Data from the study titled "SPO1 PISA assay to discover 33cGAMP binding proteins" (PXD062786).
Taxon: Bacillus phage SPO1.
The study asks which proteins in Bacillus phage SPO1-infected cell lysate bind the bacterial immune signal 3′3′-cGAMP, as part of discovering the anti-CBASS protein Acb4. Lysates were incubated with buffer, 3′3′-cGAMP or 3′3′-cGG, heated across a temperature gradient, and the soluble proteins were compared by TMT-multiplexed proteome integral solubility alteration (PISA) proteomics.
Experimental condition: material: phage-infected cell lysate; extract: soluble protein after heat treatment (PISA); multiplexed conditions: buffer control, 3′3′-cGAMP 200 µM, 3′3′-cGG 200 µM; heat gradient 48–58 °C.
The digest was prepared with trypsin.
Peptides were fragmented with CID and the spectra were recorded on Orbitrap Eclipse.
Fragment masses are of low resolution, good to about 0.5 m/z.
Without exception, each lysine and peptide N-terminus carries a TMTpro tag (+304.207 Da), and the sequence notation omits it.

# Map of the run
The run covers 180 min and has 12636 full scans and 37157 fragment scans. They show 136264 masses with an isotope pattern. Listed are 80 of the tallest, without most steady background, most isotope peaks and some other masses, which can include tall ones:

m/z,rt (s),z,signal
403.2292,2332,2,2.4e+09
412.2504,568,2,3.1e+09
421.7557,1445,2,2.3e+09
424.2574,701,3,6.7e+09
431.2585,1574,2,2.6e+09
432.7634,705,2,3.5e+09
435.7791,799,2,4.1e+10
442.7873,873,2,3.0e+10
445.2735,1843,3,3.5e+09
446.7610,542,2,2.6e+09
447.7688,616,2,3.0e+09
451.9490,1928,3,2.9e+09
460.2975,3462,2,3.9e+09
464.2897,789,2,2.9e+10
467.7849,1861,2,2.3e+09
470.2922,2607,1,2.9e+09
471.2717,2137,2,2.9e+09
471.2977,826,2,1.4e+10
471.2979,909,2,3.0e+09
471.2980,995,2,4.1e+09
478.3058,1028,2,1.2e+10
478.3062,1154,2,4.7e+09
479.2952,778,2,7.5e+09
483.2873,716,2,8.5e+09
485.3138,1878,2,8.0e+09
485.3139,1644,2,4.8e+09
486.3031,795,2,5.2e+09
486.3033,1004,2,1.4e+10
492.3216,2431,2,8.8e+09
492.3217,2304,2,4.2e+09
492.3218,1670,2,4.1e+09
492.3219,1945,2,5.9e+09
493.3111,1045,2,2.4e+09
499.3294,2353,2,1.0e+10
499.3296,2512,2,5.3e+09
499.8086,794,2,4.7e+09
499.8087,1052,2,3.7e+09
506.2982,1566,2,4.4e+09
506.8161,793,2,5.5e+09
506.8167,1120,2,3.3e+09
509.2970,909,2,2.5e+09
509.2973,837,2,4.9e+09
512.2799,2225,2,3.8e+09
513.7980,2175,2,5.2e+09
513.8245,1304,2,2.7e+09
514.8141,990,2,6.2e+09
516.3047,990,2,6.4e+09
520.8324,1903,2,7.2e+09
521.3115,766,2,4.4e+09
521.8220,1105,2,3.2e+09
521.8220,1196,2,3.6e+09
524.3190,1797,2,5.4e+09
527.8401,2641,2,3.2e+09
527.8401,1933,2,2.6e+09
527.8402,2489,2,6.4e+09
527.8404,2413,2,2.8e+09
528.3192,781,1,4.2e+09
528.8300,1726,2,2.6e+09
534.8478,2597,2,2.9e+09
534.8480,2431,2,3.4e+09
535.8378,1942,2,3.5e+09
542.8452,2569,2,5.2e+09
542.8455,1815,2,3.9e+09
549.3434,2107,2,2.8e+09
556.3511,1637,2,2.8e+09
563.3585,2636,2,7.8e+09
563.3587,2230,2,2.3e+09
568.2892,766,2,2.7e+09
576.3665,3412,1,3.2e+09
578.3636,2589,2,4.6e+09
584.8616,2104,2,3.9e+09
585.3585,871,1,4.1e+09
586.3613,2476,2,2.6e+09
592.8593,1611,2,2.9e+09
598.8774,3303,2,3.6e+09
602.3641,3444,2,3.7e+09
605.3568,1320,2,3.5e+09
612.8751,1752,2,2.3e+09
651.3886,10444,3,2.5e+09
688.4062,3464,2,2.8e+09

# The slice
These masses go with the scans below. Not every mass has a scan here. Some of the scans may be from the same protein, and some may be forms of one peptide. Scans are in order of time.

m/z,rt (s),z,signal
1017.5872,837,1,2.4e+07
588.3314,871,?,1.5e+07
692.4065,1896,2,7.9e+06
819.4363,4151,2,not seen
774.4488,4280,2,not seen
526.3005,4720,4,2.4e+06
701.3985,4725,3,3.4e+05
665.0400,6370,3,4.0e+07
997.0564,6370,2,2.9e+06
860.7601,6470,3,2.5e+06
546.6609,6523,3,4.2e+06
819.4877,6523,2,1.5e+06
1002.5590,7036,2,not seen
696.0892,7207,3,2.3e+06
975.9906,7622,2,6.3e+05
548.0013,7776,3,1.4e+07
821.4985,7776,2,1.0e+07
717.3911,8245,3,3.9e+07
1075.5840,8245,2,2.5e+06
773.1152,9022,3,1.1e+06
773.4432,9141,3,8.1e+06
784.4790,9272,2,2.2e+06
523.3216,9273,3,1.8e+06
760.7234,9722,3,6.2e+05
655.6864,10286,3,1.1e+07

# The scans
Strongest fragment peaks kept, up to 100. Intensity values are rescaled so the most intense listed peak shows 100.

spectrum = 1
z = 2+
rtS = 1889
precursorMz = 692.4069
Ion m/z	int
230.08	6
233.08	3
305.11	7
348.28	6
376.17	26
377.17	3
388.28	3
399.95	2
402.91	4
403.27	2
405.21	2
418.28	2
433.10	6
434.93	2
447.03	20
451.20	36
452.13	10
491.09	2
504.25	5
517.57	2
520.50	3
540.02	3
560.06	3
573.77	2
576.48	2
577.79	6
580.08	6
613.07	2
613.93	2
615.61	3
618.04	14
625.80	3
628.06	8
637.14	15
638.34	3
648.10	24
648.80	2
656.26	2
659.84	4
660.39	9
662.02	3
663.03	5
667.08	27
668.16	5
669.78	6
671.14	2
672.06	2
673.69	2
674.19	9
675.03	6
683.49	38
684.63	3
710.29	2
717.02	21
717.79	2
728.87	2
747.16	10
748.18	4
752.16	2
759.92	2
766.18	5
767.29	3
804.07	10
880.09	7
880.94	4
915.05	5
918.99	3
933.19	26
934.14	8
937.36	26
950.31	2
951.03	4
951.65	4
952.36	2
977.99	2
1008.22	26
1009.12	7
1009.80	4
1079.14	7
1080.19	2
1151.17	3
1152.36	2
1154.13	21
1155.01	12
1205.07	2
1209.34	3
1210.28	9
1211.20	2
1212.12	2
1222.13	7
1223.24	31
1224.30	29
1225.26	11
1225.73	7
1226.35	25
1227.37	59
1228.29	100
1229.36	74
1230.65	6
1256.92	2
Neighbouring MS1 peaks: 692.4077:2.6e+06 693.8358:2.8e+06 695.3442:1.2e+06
Annotated peaks: 376.17 -> b1 | 377.17 -> b1 iso1 | 433.10 -> y1-H2O | 447.03 -> b2 | 451.20 -> y1 | 452.13 -> y1 iso1 | 580.08 -> y2 | 618.04 -> b4 | 667.08 -> y3 | 668.16 -> y3 iso1 | 683.49 -> p-H2O(2+) | 717.02 -> b5 | 766.18 -> y4 | 767.29 -> y4 iso1 | 804.07 -> b6 | 880.09 -> y5 | 880.94 -> y5 iso1 | 933.19 -> b7 | 934.14 -> b7 iso1 | 937.36 -> y6 | 1008.22 -> y7 | 1009.12 -> y7 iso1
Top hit: AAGNVSEK [almost certain, 99%]

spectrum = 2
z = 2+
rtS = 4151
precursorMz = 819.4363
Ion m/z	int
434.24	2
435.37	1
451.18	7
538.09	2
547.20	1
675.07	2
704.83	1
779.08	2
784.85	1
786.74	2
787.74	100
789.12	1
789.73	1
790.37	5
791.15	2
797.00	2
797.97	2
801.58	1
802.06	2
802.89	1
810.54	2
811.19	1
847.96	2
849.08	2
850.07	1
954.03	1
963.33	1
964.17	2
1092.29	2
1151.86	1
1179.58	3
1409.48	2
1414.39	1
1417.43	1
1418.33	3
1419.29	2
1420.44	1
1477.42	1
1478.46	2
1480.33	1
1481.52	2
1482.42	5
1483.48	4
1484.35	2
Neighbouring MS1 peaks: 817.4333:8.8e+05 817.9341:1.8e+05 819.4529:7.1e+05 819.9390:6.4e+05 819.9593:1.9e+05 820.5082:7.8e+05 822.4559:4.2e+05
Annotated peaks: 451.18 -> y1 | 538.09 -> y2 | 675.07 -> b3 | 790.37 -> b4
Top hit: ELQDYM[+15.9949]SK [highly likely, 90%]

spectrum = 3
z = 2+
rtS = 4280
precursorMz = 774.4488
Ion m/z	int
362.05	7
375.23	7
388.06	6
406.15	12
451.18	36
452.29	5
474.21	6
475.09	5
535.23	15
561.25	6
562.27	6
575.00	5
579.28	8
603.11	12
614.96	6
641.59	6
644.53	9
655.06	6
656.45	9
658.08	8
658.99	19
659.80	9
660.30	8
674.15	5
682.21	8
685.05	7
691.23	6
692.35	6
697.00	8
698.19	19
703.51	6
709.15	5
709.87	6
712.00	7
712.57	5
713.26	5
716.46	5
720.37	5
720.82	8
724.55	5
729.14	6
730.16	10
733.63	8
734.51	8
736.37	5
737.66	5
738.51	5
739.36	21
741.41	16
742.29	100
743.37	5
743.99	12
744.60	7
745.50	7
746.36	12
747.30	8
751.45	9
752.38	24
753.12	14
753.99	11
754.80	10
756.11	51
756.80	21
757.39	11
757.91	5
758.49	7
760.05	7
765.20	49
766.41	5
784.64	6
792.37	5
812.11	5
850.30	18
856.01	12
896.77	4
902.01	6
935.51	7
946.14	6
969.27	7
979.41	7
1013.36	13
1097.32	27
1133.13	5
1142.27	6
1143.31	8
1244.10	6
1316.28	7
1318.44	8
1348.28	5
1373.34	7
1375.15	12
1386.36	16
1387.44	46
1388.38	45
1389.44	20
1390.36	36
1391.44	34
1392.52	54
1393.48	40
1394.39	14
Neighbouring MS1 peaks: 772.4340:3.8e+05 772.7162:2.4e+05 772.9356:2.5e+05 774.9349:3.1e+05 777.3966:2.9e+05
Annotated peaks: 406.15 -> b1 | 451.18 -> y1 | 452.29 -> y1 iso1 | 535.23 -> b2 | 561.25 -> y2-H2O | 579.28 -> y2 | 692.35 -> y3 | 698.19 -> b3 | 765.20 -> p-H2O(2+) | 850.30 -> y5 | 856.01 -> b5 | 969.27 -> b6 | 1013.36 -> y6 | 1097.32 -> b7
Top hit: TEYGTLQK [highly likely, 90%]

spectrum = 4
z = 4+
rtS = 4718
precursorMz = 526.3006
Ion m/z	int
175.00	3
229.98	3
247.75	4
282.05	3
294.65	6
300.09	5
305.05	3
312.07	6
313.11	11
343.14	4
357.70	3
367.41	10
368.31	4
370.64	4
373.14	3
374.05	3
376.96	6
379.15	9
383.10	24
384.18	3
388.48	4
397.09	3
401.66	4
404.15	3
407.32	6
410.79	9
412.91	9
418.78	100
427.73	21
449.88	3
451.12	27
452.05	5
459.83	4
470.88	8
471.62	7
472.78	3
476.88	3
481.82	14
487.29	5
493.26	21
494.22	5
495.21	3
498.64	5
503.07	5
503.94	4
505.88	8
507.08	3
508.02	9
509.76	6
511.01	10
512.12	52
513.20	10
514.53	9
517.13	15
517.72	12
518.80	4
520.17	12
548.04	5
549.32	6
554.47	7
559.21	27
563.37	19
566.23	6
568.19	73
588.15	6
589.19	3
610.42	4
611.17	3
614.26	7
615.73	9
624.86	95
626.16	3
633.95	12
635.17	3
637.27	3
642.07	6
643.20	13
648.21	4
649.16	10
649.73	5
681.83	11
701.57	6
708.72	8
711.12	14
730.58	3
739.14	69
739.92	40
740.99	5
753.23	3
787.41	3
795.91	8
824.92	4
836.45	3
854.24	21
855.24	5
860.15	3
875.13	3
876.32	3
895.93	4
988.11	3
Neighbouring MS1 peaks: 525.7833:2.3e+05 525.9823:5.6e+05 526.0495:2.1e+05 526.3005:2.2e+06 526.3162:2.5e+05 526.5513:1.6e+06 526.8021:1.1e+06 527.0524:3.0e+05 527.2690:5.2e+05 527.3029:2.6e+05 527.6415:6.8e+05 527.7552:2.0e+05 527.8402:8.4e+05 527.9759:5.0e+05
Annotated peaks: 175.00 -> y1 | 312.07 -> y2 | 313.11 -> y5(2+) | 370.64 -> y6(2+) | 383.10 -> y3 | 384.18 -> y3 iso1 | 404.15 -> b1 | 418.78 -> b2(2+) | 427.73 -> y7(2+) | 512.12 -> y4 | 513.20 -> y4 iso1 | 568.19 -> b5(2+) | 615.73 -> b6-H2O(2+) | 624.86 -> b6(2+) | 633.95 -> y11(2+) | 681.83 -> b7(2+) | 739.14 -> b8(2+) | 795.91 -> b9(2+) | 836.45 -> b2 | 854.24 -> y7 | 855.24 -> y7 iso1
Top hit: VKPDSINDLEAHR [almost certain, 99%]

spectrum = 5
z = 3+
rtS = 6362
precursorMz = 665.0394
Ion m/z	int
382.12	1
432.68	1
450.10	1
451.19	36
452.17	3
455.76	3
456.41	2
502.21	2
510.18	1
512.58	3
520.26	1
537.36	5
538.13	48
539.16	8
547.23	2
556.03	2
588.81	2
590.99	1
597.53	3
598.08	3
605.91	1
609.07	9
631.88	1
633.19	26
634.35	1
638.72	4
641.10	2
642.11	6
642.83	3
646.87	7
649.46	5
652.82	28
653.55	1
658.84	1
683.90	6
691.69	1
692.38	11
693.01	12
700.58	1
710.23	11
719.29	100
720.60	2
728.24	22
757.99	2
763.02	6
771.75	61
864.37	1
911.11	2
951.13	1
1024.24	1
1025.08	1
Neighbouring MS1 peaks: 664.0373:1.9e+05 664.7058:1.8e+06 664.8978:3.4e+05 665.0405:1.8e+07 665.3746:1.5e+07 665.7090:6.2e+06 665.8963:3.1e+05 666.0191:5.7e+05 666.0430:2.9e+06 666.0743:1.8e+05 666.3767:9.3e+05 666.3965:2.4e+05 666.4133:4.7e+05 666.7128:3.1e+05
Annotated peaks: 451.19 -> y1 | 452.17 -> y1 iso1 | 512.58 -> b7(2+) | 538.13 -> y2 | 539.16 -> y2 iso1 | 547.23 -> b8-H2O(2+) | 609.07 -> y3 | 633.19 -> b10-H2O(2+) | 642.11 -> b10(2+) | 683.90 -> b11-H2O(2+) | 693.01 -> b11(2+) | 710.23 -> y4 | 719.29 -> b12-H2O(2+) | 728.24 -> b12(2+) | 771.75 -> b13(2+) | 911.11 -> b6
Top hit: YGDTAVLSTATASK [almost certain, 99%]

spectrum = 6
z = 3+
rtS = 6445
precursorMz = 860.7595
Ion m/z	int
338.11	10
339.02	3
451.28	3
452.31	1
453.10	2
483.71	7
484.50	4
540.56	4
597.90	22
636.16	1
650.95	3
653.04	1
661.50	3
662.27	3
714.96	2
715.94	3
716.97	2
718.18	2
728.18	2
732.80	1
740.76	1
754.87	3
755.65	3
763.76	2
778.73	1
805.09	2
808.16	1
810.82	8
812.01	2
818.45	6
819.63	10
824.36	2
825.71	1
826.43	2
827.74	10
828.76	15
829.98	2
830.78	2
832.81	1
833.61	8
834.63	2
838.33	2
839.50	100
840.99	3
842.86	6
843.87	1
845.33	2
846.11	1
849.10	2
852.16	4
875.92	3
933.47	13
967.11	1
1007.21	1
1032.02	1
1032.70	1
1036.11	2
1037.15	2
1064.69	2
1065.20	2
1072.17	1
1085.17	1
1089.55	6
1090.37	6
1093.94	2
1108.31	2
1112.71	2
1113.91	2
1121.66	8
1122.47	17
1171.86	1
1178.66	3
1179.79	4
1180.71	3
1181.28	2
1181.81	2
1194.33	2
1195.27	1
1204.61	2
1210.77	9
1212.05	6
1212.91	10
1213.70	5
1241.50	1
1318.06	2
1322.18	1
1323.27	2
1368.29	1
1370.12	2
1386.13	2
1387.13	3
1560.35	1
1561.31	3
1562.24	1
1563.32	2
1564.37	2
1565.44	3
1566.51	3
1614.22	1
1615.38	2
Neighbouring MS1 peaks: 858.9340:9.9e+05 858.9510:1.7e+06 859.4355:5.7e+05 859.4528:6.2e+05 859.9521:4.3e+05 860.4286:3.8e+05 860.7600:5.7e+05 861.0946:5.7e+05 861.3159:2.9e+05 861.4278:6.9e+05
Annotated peaks: 338.11 -> y2 | 453.10 -> y3 | 540.56 -> b4(2+) | 597.90 -> b5(2+) | 754.87 -> b7(2+) | 819.63 -> b8(2+) | 833.61 -> b2-H2O | 834.63 -> b2-H2O iso1 | 875.92 -> b9(2+) | 933.47 -> b10(2+) | 1064.69 -> b12(2+) | 1122.47 -> b13(2+)
Top hit: KNDIDQWQ[+0.9840]LDM[+15.9949]DDYR [about even, 60%] / KNDIDQ[+0.9840]WQLDM[+15.9949]DDYR [less likely, 15%] / KNDIDQWQLDM[+15.9949]DDYR picked at isotope +1 [less likely, 10%] / KN[+0.9840]DIDQWQLDM[+15.9949]DDYR [less likely, 5%]

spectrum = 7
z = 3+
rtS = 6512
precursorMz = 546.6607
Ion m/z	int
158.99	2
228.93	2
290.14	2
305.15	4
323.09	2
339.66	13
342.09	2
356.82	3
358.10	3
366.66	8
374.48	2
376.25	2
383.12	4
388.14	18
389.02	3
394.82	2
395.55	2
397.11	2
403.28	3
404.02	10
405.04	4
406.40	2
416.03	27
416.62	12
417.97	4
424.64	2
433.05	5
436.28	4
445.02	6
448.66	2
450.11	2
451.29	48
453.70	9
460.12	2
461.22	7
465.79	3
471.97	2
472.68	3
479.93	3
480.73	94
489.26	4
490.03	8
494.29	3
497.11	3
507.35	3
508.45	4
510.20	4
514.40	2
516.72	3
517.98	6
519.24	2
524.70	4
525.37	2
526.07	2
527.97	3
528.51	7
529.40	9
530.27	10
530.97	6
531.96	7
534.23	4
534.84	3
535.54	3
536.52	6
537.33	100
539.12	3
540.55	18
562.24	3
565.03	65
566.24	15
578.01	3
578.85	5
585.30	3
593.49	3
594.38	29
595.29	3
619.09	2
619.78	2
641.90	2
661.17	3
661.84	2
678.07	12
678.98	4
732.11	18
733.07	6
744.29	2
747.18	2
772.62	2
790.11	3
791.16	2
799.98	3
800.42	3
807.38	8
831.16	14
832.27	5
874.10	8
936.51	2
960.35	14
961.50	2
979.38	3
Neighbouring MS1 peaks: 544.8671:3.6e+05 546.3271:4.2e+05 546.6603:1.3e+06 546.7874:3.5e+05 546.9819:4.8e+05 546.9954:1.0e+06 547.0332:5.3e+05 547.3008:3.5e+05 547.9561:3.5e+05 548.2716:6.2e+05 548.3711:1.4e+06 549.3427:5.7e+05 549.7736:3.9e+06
Annotated peaks: 339.66 -> y3(2+) | 404.02 -> y4(2+) | 416.03 -> b5(2+) | 451.29 -> y1 | 453.70 -> y5(2+) | 480.73 -> b6(2+) | 537.33 -> b7(2+) | 540.55 -> p-H2O(3+) | 565.03 -> y2 | 594.38 -> b8(2+) | 619.09 -> b3 | 678.07 -> y3 | 678.98 -> y3 iso1 | 732.11 -> b4 | 733.07 -> b4 iso1 | 807.38 -> y4 | 831.16 -> b5 | 832.27 -> b5 iso1 | 960.35 -> b6 | 961.50 -> b6 iso1
Top hit: DQALVELNK [almost certain, 99%]

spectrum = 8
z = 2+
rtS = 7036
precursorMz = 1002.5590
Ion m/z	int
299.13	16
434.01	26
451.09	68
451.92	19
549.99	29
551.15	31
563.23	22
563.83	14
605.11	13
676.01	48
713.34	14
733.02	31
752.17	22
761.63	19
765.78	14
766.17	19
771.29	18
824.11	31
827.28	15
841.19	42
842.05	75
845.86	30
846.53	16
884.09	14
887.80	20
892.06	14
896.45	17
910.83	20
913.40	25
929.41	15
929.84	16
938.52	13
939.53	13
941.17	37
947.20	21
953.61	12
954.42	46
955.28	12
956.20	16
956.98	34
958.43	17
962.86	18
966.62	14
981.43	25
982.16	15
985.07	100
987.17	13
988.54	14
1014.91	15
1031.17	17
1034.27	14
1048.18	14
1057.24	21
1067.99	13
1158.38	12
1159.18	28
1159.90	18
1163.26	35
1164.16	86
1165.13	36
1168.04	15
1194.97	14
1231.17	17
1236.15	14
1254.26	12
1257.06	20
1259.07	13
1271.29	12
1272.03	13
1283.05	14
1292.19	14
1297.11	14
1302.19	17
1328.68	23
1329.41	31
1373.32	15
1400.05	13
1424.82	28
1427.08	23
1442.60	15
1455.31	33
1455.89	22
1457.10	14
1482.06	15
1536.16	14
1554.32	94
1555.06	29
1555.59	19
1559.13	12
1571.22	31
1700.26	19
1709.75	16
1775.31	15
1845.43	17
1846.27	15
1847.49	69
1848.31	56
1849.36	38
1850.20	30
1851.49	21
Annotated peaks: 434.01 -> b1 | 451.09 -> y1 | 451.92 -> y1 iso1 | 549.99 -> y2 | 563.23 -> b2 | 676.01 -> b3 | 713.34 -> y3 | 733.02 -> b4 | 841.19 -> y4 | 947.20 -> b6 | 956.20 -> y5 | 1048.18 -> b7 | 1057.24 -> y6 | 1158.38 -> y7 | 1163.26 -> b8 | 1271.29 -> y8 | 1328.68 -> y9
Top hit: EEIGLTTDQYVK [almost certain, 99%]

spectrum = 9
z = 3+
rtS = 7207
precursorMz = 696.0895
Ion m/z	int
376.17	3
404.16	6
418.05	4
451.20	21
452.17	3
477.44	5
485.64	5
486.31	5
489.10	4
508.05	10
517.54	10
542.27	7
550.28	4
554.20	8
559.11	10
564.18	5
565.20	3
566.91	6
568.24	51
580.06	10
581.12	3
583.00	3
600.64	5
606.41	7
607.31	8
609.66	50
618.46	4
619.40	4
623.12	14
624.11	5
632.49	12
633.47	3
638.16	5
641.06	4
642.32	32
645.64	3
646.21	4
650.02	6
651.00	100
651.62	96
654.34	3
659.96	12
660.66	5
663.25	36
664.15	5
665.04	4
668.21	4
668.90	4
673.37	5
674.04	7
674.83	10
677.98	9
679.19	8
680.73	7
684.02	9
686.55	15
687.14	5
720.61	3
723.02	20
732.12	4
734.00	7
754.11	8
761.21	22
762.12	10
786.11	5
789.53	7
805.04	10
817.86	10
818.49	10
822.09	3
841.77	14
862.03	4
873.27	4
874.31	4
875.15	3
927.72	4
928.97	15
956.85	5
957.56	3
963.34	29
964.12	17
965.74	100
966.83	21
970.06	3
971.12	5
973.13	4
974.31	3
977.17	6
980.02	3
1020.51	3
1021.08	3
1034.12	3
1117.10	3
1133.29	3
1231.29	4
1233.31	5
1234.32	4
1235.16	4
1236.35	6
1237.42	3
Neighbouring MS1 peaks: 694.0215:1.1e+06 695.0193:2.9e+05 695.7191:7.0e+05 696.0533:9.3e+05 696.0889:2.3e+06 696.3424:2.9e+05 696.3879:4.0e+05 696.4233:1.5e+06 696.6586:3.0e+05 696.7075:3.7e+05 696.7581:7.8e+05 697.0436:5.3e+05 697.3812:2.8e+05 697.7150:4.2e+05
Annotated peaks: 376.17 -> a1 | 404.16 -> b1 | 451.20 -> y1 | 452.17 -> y1 iso1 | 646.21 -> b3 | 663.25 -> y6(2+) | 761.21 -> b4 | 818.49 -> b9(2+) | 841.77 -> y9(2+)
Top hit: VIEDAKEEIK [highly likely, 90%]

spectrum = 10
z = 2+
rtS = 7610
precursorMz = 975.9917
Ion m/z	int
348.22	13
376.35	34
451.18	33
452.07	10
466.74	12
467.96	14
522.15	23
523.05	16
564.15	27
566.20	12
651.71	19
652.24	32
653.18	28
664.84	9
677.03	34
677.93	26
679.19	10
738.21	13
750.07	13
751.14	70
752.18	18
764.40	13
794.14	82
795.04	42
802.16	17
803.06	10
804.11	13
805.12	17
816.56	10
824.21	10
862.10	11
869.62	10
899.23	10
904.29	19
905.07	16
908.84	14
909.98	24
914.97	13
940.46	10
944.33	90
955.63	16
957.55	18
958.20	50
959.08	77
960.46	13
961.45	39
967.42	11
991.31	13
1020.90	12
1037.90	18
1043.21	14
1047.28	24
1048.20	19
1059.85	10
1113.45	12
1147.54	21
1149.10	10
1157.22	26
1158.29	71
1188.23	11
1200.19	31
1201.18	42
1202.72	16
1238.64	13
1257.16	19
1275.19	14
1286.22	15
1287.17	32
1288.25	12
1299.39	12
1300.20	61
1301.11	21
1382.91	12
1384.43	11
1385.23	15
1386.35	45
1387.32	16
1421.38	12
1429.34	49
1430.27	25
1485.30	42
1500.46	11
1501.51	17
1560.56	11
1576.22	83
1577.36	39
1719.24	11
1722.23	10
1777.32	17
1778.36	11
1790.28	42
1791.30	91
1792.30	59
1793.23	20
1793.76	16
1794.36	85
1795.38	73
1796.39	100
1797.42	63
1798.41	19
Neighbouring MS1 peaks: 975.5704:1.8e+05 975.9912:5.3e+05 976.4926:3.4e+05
Annotated peaks: 348.22 -> a1 | 376.35 -> b1 | 566.20 -> y4 | 652.24 -> b3 | 751.14 -> b4 | 752.18 -> b4 iso1 | 794.14 -> y6 | 795.04 -> y6 iso1 | 1200.19 -> y9 | 1299.39 -> y10
Top hit: AFEVYQDEVVYER [highly likely, 90%]

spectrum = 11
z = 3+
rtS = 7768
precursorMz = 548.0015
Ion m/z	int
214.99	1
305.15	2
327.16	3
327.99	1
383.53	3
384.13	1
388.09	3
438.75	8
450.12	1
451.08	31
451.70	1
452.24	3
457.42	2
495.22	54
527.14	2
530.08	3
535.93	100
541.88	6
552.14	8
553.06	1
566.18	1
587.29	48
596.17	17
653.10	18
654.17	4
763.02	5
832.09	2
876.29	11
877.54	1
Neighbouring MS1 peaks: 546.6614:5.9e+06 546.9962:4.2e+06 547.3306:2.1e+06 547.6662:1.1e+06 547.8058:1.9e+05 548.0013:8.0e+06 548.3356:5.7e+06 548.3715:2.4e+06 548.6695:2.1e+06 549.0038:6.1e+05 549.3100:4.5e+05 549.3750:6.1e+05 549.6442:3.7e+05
Annotated peaks: 327.16 -> y3(2+) | 383.53 -> y4(2+) | 438.75 -> b5(2+) | 451.08 -> y1 | 495.22 -> b6(2+) | 541.88 -> p-H2O(3+) | 552.14 -> y2 | 553.06 -> y2 iso1 | 587.29 -> b8-H2O(2+) | 596.17 -> b8(2+) | 653.10 -> y3 | 654.17 -> y3 iso1 | 763.02 -> b4 | 876.29 -> b5
Top hit: TDIELITTK [almost certain, 99%]

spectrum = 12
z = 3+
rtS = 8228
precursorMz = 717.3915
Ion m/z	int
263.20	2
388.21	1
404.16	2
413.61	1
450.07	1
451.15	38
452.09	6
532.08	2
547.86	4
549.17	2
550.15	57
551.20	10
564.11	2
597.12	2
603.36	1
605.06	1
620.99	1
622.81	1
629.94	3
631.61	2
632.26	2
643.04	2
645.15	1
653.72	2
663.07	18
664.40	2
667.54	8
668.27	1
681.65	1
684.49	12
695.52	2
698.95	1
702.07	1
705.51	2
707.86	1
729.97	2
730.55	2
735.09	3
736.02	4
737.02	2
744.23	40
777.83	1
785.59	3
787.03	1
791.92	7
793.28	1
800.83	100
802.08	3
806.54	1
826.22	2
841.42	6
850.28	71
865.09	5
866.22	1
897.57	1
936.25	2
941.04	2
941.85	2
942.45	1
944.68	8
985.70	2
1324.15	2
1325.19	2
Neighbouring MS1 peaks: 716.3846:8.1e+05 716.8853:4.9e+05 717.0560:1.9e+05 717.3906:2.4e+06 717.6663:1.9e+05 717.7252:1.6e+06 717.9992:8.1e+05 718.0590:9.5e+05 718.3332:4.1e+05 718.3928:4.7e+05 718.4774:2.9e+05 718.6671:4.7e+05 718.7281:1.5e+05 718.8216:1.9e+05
Annotated peaks: 404.16 -> b1 | 451.15 -> y1 | 452.09 -> y1 iso1 | 532.08 -> b2 | 547.86 -> b8(2+) | 550.15 -> y2 | 551.20 -> y2 iso1 | 663.07 -> y3 or b10(2+) | 735.09 -> b11-H2O(2+) | 736.02 -> b4 | 737.02 -> b4 iso1 | 744.23 -> b11(2+) | 791.92 -> b12-H2O(2+) | 800.83 -> b12(2+) | 841.42 -> b13-H2O(2+) | 850.28 -> b13(2+)
Top hit: VQGFEAGTDDYIVK [almost certain, 99%]

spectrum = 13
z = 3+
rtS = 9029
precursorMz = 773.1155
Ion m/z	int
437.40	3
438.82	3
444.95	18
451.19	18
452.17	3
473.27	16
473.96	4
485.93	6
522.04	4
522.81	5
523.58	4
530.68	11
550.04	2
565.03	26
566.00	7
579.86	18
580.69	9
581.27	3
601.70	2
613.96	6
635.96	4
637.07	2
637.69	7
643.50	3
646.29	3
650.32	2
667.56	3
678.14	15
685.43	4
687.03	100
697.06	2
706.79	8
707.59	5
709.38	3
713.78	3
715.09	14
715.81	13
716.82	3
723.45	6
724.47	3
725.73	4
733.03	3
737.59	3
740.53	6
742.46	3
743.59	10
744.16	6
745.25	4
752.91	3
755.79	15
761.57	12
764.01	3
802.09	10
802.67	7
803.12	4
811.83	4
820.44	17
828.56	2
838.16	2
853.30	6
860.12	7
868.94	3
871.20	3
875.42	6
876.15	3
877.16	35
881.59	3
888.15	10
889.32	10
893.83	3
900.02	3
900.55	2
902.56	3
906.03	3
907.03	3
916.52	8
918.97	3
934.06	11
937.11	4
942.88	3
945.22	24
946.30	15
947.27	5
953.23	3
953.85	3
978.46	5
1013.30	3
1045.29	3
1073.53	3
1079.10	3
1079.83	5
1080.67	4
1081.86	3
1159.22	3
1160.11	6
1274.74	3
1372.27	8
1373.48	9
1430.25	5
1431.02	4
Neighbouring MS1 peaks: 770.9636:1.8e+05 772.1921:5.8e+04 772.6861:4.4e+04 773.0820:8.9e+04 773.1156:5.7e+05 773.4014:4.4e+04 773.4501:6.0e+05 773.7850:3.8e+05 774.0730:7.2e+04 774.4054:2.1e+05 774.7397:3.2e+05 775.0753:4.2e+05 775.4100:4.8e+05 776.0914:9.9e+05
Annotated peaks: 444.95 -> y5(2+) | 451.19 -> y1 | 452.17 -> y1 iso1 | 473.27 -> y6(2+) | 530.68 -> b8(2+) | 565.03 -> y2 | 566.00 -> y2 iso1 | 579.86 -> y8(2+) or b9(2+) | 678.14 -> y3 | 687.03 -> b11(2+) | 715.09 -> b12(2+) | 820.44 -> b14(2+) | 877.16 -> b15(2+) | 888.15 -> y5 | 934.06 -> b16(2+) | 945.22 -> y6 | 946.30 -> y6 iso1 | 1159.22 -> b9 | 1372.27 -> b11
Top hit: VGNGLEEGVNVGPIINK [almost certain, 99%]

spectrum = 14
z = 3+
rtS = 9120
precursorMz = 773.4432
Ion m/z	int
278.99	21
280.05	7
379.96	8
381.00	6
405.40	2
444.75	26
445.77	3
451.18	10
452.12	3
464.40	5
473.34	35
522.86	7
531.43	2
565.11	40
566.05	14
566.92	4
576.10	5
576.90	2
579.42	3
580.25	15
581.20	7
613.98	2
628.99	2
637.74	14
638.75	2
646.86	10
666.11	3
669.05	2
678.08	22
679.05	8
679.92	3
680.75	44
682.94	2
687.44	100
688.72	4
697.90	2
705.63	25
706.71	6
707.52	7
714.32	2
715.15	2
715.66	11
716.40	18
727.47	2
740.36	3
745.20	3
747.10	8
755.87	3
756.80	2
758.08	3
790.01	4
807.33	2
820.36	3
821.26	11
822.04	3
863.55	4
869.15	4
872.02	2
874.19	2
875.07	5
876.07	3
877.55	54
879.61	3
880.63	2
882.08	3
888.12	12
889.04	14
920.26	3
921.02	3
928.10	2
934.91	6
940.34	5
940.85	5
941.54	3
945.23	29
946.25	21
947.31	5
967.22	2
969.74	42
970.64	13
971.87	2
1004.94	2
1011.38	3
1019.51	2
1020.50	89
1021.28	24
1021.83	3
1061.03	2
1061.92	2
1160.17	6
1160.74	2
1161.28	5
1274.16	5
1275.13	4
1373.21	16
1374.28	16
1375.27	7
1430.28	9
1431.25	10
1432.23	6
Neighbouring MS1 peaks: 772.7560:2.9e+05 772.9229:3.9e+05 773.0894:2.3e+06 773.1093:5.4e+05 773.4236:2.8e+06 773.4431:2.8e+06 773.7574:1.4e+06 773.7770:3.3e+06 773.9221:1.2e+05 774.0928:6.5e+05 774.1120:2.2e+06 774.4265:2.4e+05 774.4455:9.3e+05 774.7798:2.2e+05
Relative to scan 13, the neutral mass is about 0.98 Da heavier. Shared peaks include scan 13's b15(2+), y1, y2, y3, y5, y5(2+), y6 and y6(2+).
Annotated peaks: 444.75 -> y5(2+) | 451.18 -> y1 | 452.12 -> y1 iso1 | 473.34 -> y6(2+) | 565.11 -> y2 | 566.05 -> y2 iso1 | 576.10 -> b3 | 576.90 -> b3 iso1 | 637.74 -> b10(2+) | 678.08 -> y3 | 679.05 -> y3 iso1 | 687.44 -> b11(2+) | 715.66 -> b12(2+) | 821.26 -> b14(2+) | 875.07 -> b6 | 876.07 -> b6 iso1 | 877.55 -> b15(2+) | 888.12 -> y5 | 945.23 -> y6 | 946.25 -> y6 iso1 | 1160.17 -> b9 | 1430.28 -> b12
Top hit: VGN[+0.9840]GLEEGVNVGPIINK [highly likely, 90%]

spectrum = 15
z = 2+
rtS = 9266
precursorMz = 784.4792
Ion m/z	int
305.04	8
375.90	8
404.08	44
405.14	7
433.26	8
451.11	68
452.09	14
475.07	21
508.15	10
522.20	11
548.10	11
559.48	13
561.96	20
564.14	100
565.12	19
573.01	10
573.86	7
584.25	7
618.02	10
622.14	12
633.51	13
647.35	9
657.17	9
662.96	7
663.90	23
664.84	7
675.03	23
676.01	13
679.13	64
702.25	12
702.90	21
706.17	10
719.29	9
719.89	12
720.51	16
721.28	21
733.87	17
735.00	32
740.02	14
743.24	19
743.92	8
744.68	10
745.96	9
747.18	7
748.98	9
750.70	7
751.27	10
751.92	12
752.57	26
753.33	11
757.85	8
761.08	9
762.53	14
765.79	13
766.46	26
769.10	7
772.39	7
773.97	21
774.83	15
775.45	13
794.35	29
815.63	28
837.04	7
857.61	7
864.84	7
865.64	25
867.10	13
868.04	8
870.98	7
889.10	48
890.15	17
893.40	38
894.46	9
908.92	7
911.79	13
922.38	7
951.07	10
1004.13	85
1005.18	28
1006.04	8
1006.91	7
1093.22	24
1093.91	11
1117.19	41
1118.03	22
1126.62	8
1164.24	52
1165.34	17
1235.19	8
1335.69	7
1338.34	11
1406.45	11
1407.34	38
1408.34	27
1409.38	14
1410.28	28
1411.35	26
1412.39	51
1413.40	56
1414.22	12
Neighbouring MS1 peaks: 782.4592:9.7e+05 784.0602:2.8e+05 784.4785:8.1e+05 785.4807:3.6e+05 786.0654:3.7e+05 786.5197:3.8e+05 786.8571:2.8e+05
Annotated peaks: 375.90 -> a1 | 404.08 -> b1 | 405.14 -> b1 iso1 | 451.11 -> y1 | 452.09 -> y1 iso1 | 475.07 -> b2 | 561.96 -> b3 | 564.14 -> y2 | 565.12 -> y2 iso1 | 657.17 -> b4-H2O | 675.03 -> b4 | 676.01 -> b4 iso1 | 679.13 -> y3 | 775.45 -> p-H2O(2+) | 889.10 -> b6 | 890.15 -> b6 iso1 | 893.40 -> y5 | 894.46 -> y5 iso1 | 1004.13 -> b7 | 1005.18 -> b7 iso1 | 1093.22 -> y7 | 1117.19 -> b8 | 1118.03 -> b8 iso1 | 1164.24 -> y8 | 1165.34 -> y8 iso1
Top hit: VASLVDDIK [almost certain, 99%]

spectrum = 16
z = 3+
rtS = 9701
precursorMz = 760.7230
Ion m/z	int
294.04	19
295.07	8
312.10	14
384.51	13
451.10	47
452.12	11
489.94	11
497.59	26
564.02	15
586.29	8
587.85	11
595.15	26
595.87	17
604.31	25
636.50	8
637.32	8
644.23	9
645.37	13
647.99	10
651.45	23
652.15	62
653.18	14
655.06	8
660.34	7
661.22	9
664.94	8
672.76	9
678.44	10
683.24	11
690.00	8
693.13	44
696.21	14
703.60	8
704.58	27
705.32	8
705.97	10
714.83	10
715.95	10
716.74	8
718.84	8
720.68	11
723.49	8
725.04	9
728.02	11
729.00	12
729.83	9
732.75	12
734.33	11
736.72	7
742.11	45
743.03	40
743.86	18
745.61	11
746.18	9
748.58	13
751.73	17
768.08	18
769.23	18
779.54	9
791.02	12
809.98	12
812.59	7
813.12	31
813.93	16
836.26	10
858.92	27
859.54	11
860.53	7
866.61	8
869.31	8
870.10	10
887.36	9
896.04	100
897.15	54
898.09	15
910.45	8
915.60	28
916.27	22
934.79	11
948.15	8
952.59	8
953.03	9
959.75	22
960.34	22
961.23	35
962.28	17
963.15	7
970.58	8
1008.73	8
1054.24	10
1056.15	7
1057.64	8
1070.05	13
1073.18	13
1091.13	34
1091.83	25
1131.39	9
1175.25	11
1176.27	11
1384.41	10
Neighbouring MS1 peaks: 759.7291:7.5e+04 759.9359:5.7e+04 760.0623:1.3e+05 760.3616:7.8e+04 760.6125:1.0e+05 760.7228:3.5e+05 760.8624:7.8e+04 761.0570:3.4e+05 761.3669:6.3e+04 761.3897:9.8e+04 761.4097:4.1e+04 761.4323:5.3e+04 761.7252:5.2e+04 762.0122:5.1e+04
Annotated peaks: 312.10 -> y2 | 489.94 -> b2 | 587.85 -> y10(2+) | 604.31 -> b8(2+) | 644.23 -> y11(2+) | 655.06 -> y5 | 693.13 -> y12(2+) | 734.33 -> b10(2+) | 742.11 -> y6 | 768.08 -> b4 | 813.12 -> y7 | 813.93 -> y7 iso1 | 896.04 -> y15(2+) or b5 | 953.03 -> y16(2+) | 960.34 -> y8 | 1073.18 -> y9 | 1384.41 -> y12
Top hit: ANYDQPLTIFASDIDHR [almost certain, 99%]

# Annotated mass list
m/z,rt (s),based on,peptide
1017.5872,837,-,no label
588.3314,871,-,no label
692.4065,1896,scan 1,AAGNVSEK
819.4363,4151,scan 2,ELQDYM[+15.9949]SK
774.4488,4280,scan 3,TEYGTLQK
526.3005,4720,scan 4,VKPDSINDLEAHR
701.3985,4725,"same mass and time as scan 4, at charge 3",VKPDSINDLEAHR
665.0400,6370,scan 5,YGDTAVLSTATASK
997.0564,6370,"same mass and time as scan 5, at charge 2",YGDTAVLSTATASK
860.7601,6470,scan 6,KNDIDQWQ[+0.9840]LDM[+15.9949]DDYR (modification uncertain)
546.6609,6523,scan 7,DQALVELNK
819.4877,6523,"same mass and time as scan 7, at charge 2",DQALVELNK
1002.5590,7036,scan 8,EEIGLTTDQYVK
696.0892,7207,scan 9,VIEDAKEEIK
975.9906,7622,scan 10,AFEVYQDEVVYER
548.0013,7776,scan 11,TDIELITTK
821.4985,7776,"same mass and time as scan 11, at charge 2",TDIELITTK
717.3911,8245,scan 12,VQGFEAGTDDYIVK
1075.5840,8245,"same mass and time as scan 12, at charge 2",VQGFEAGTDDYIVK
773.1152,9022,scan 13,VGNGLEEGVNVGPIINK
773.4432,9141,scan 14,VGN[+0.9840]GLEEGVNVGPIINK
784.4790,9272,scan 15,VASLVDDIK
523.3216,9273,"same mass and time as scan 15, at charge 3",VASLVDDIK
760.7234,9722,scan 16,ANYDQPLTIFASDIDHR
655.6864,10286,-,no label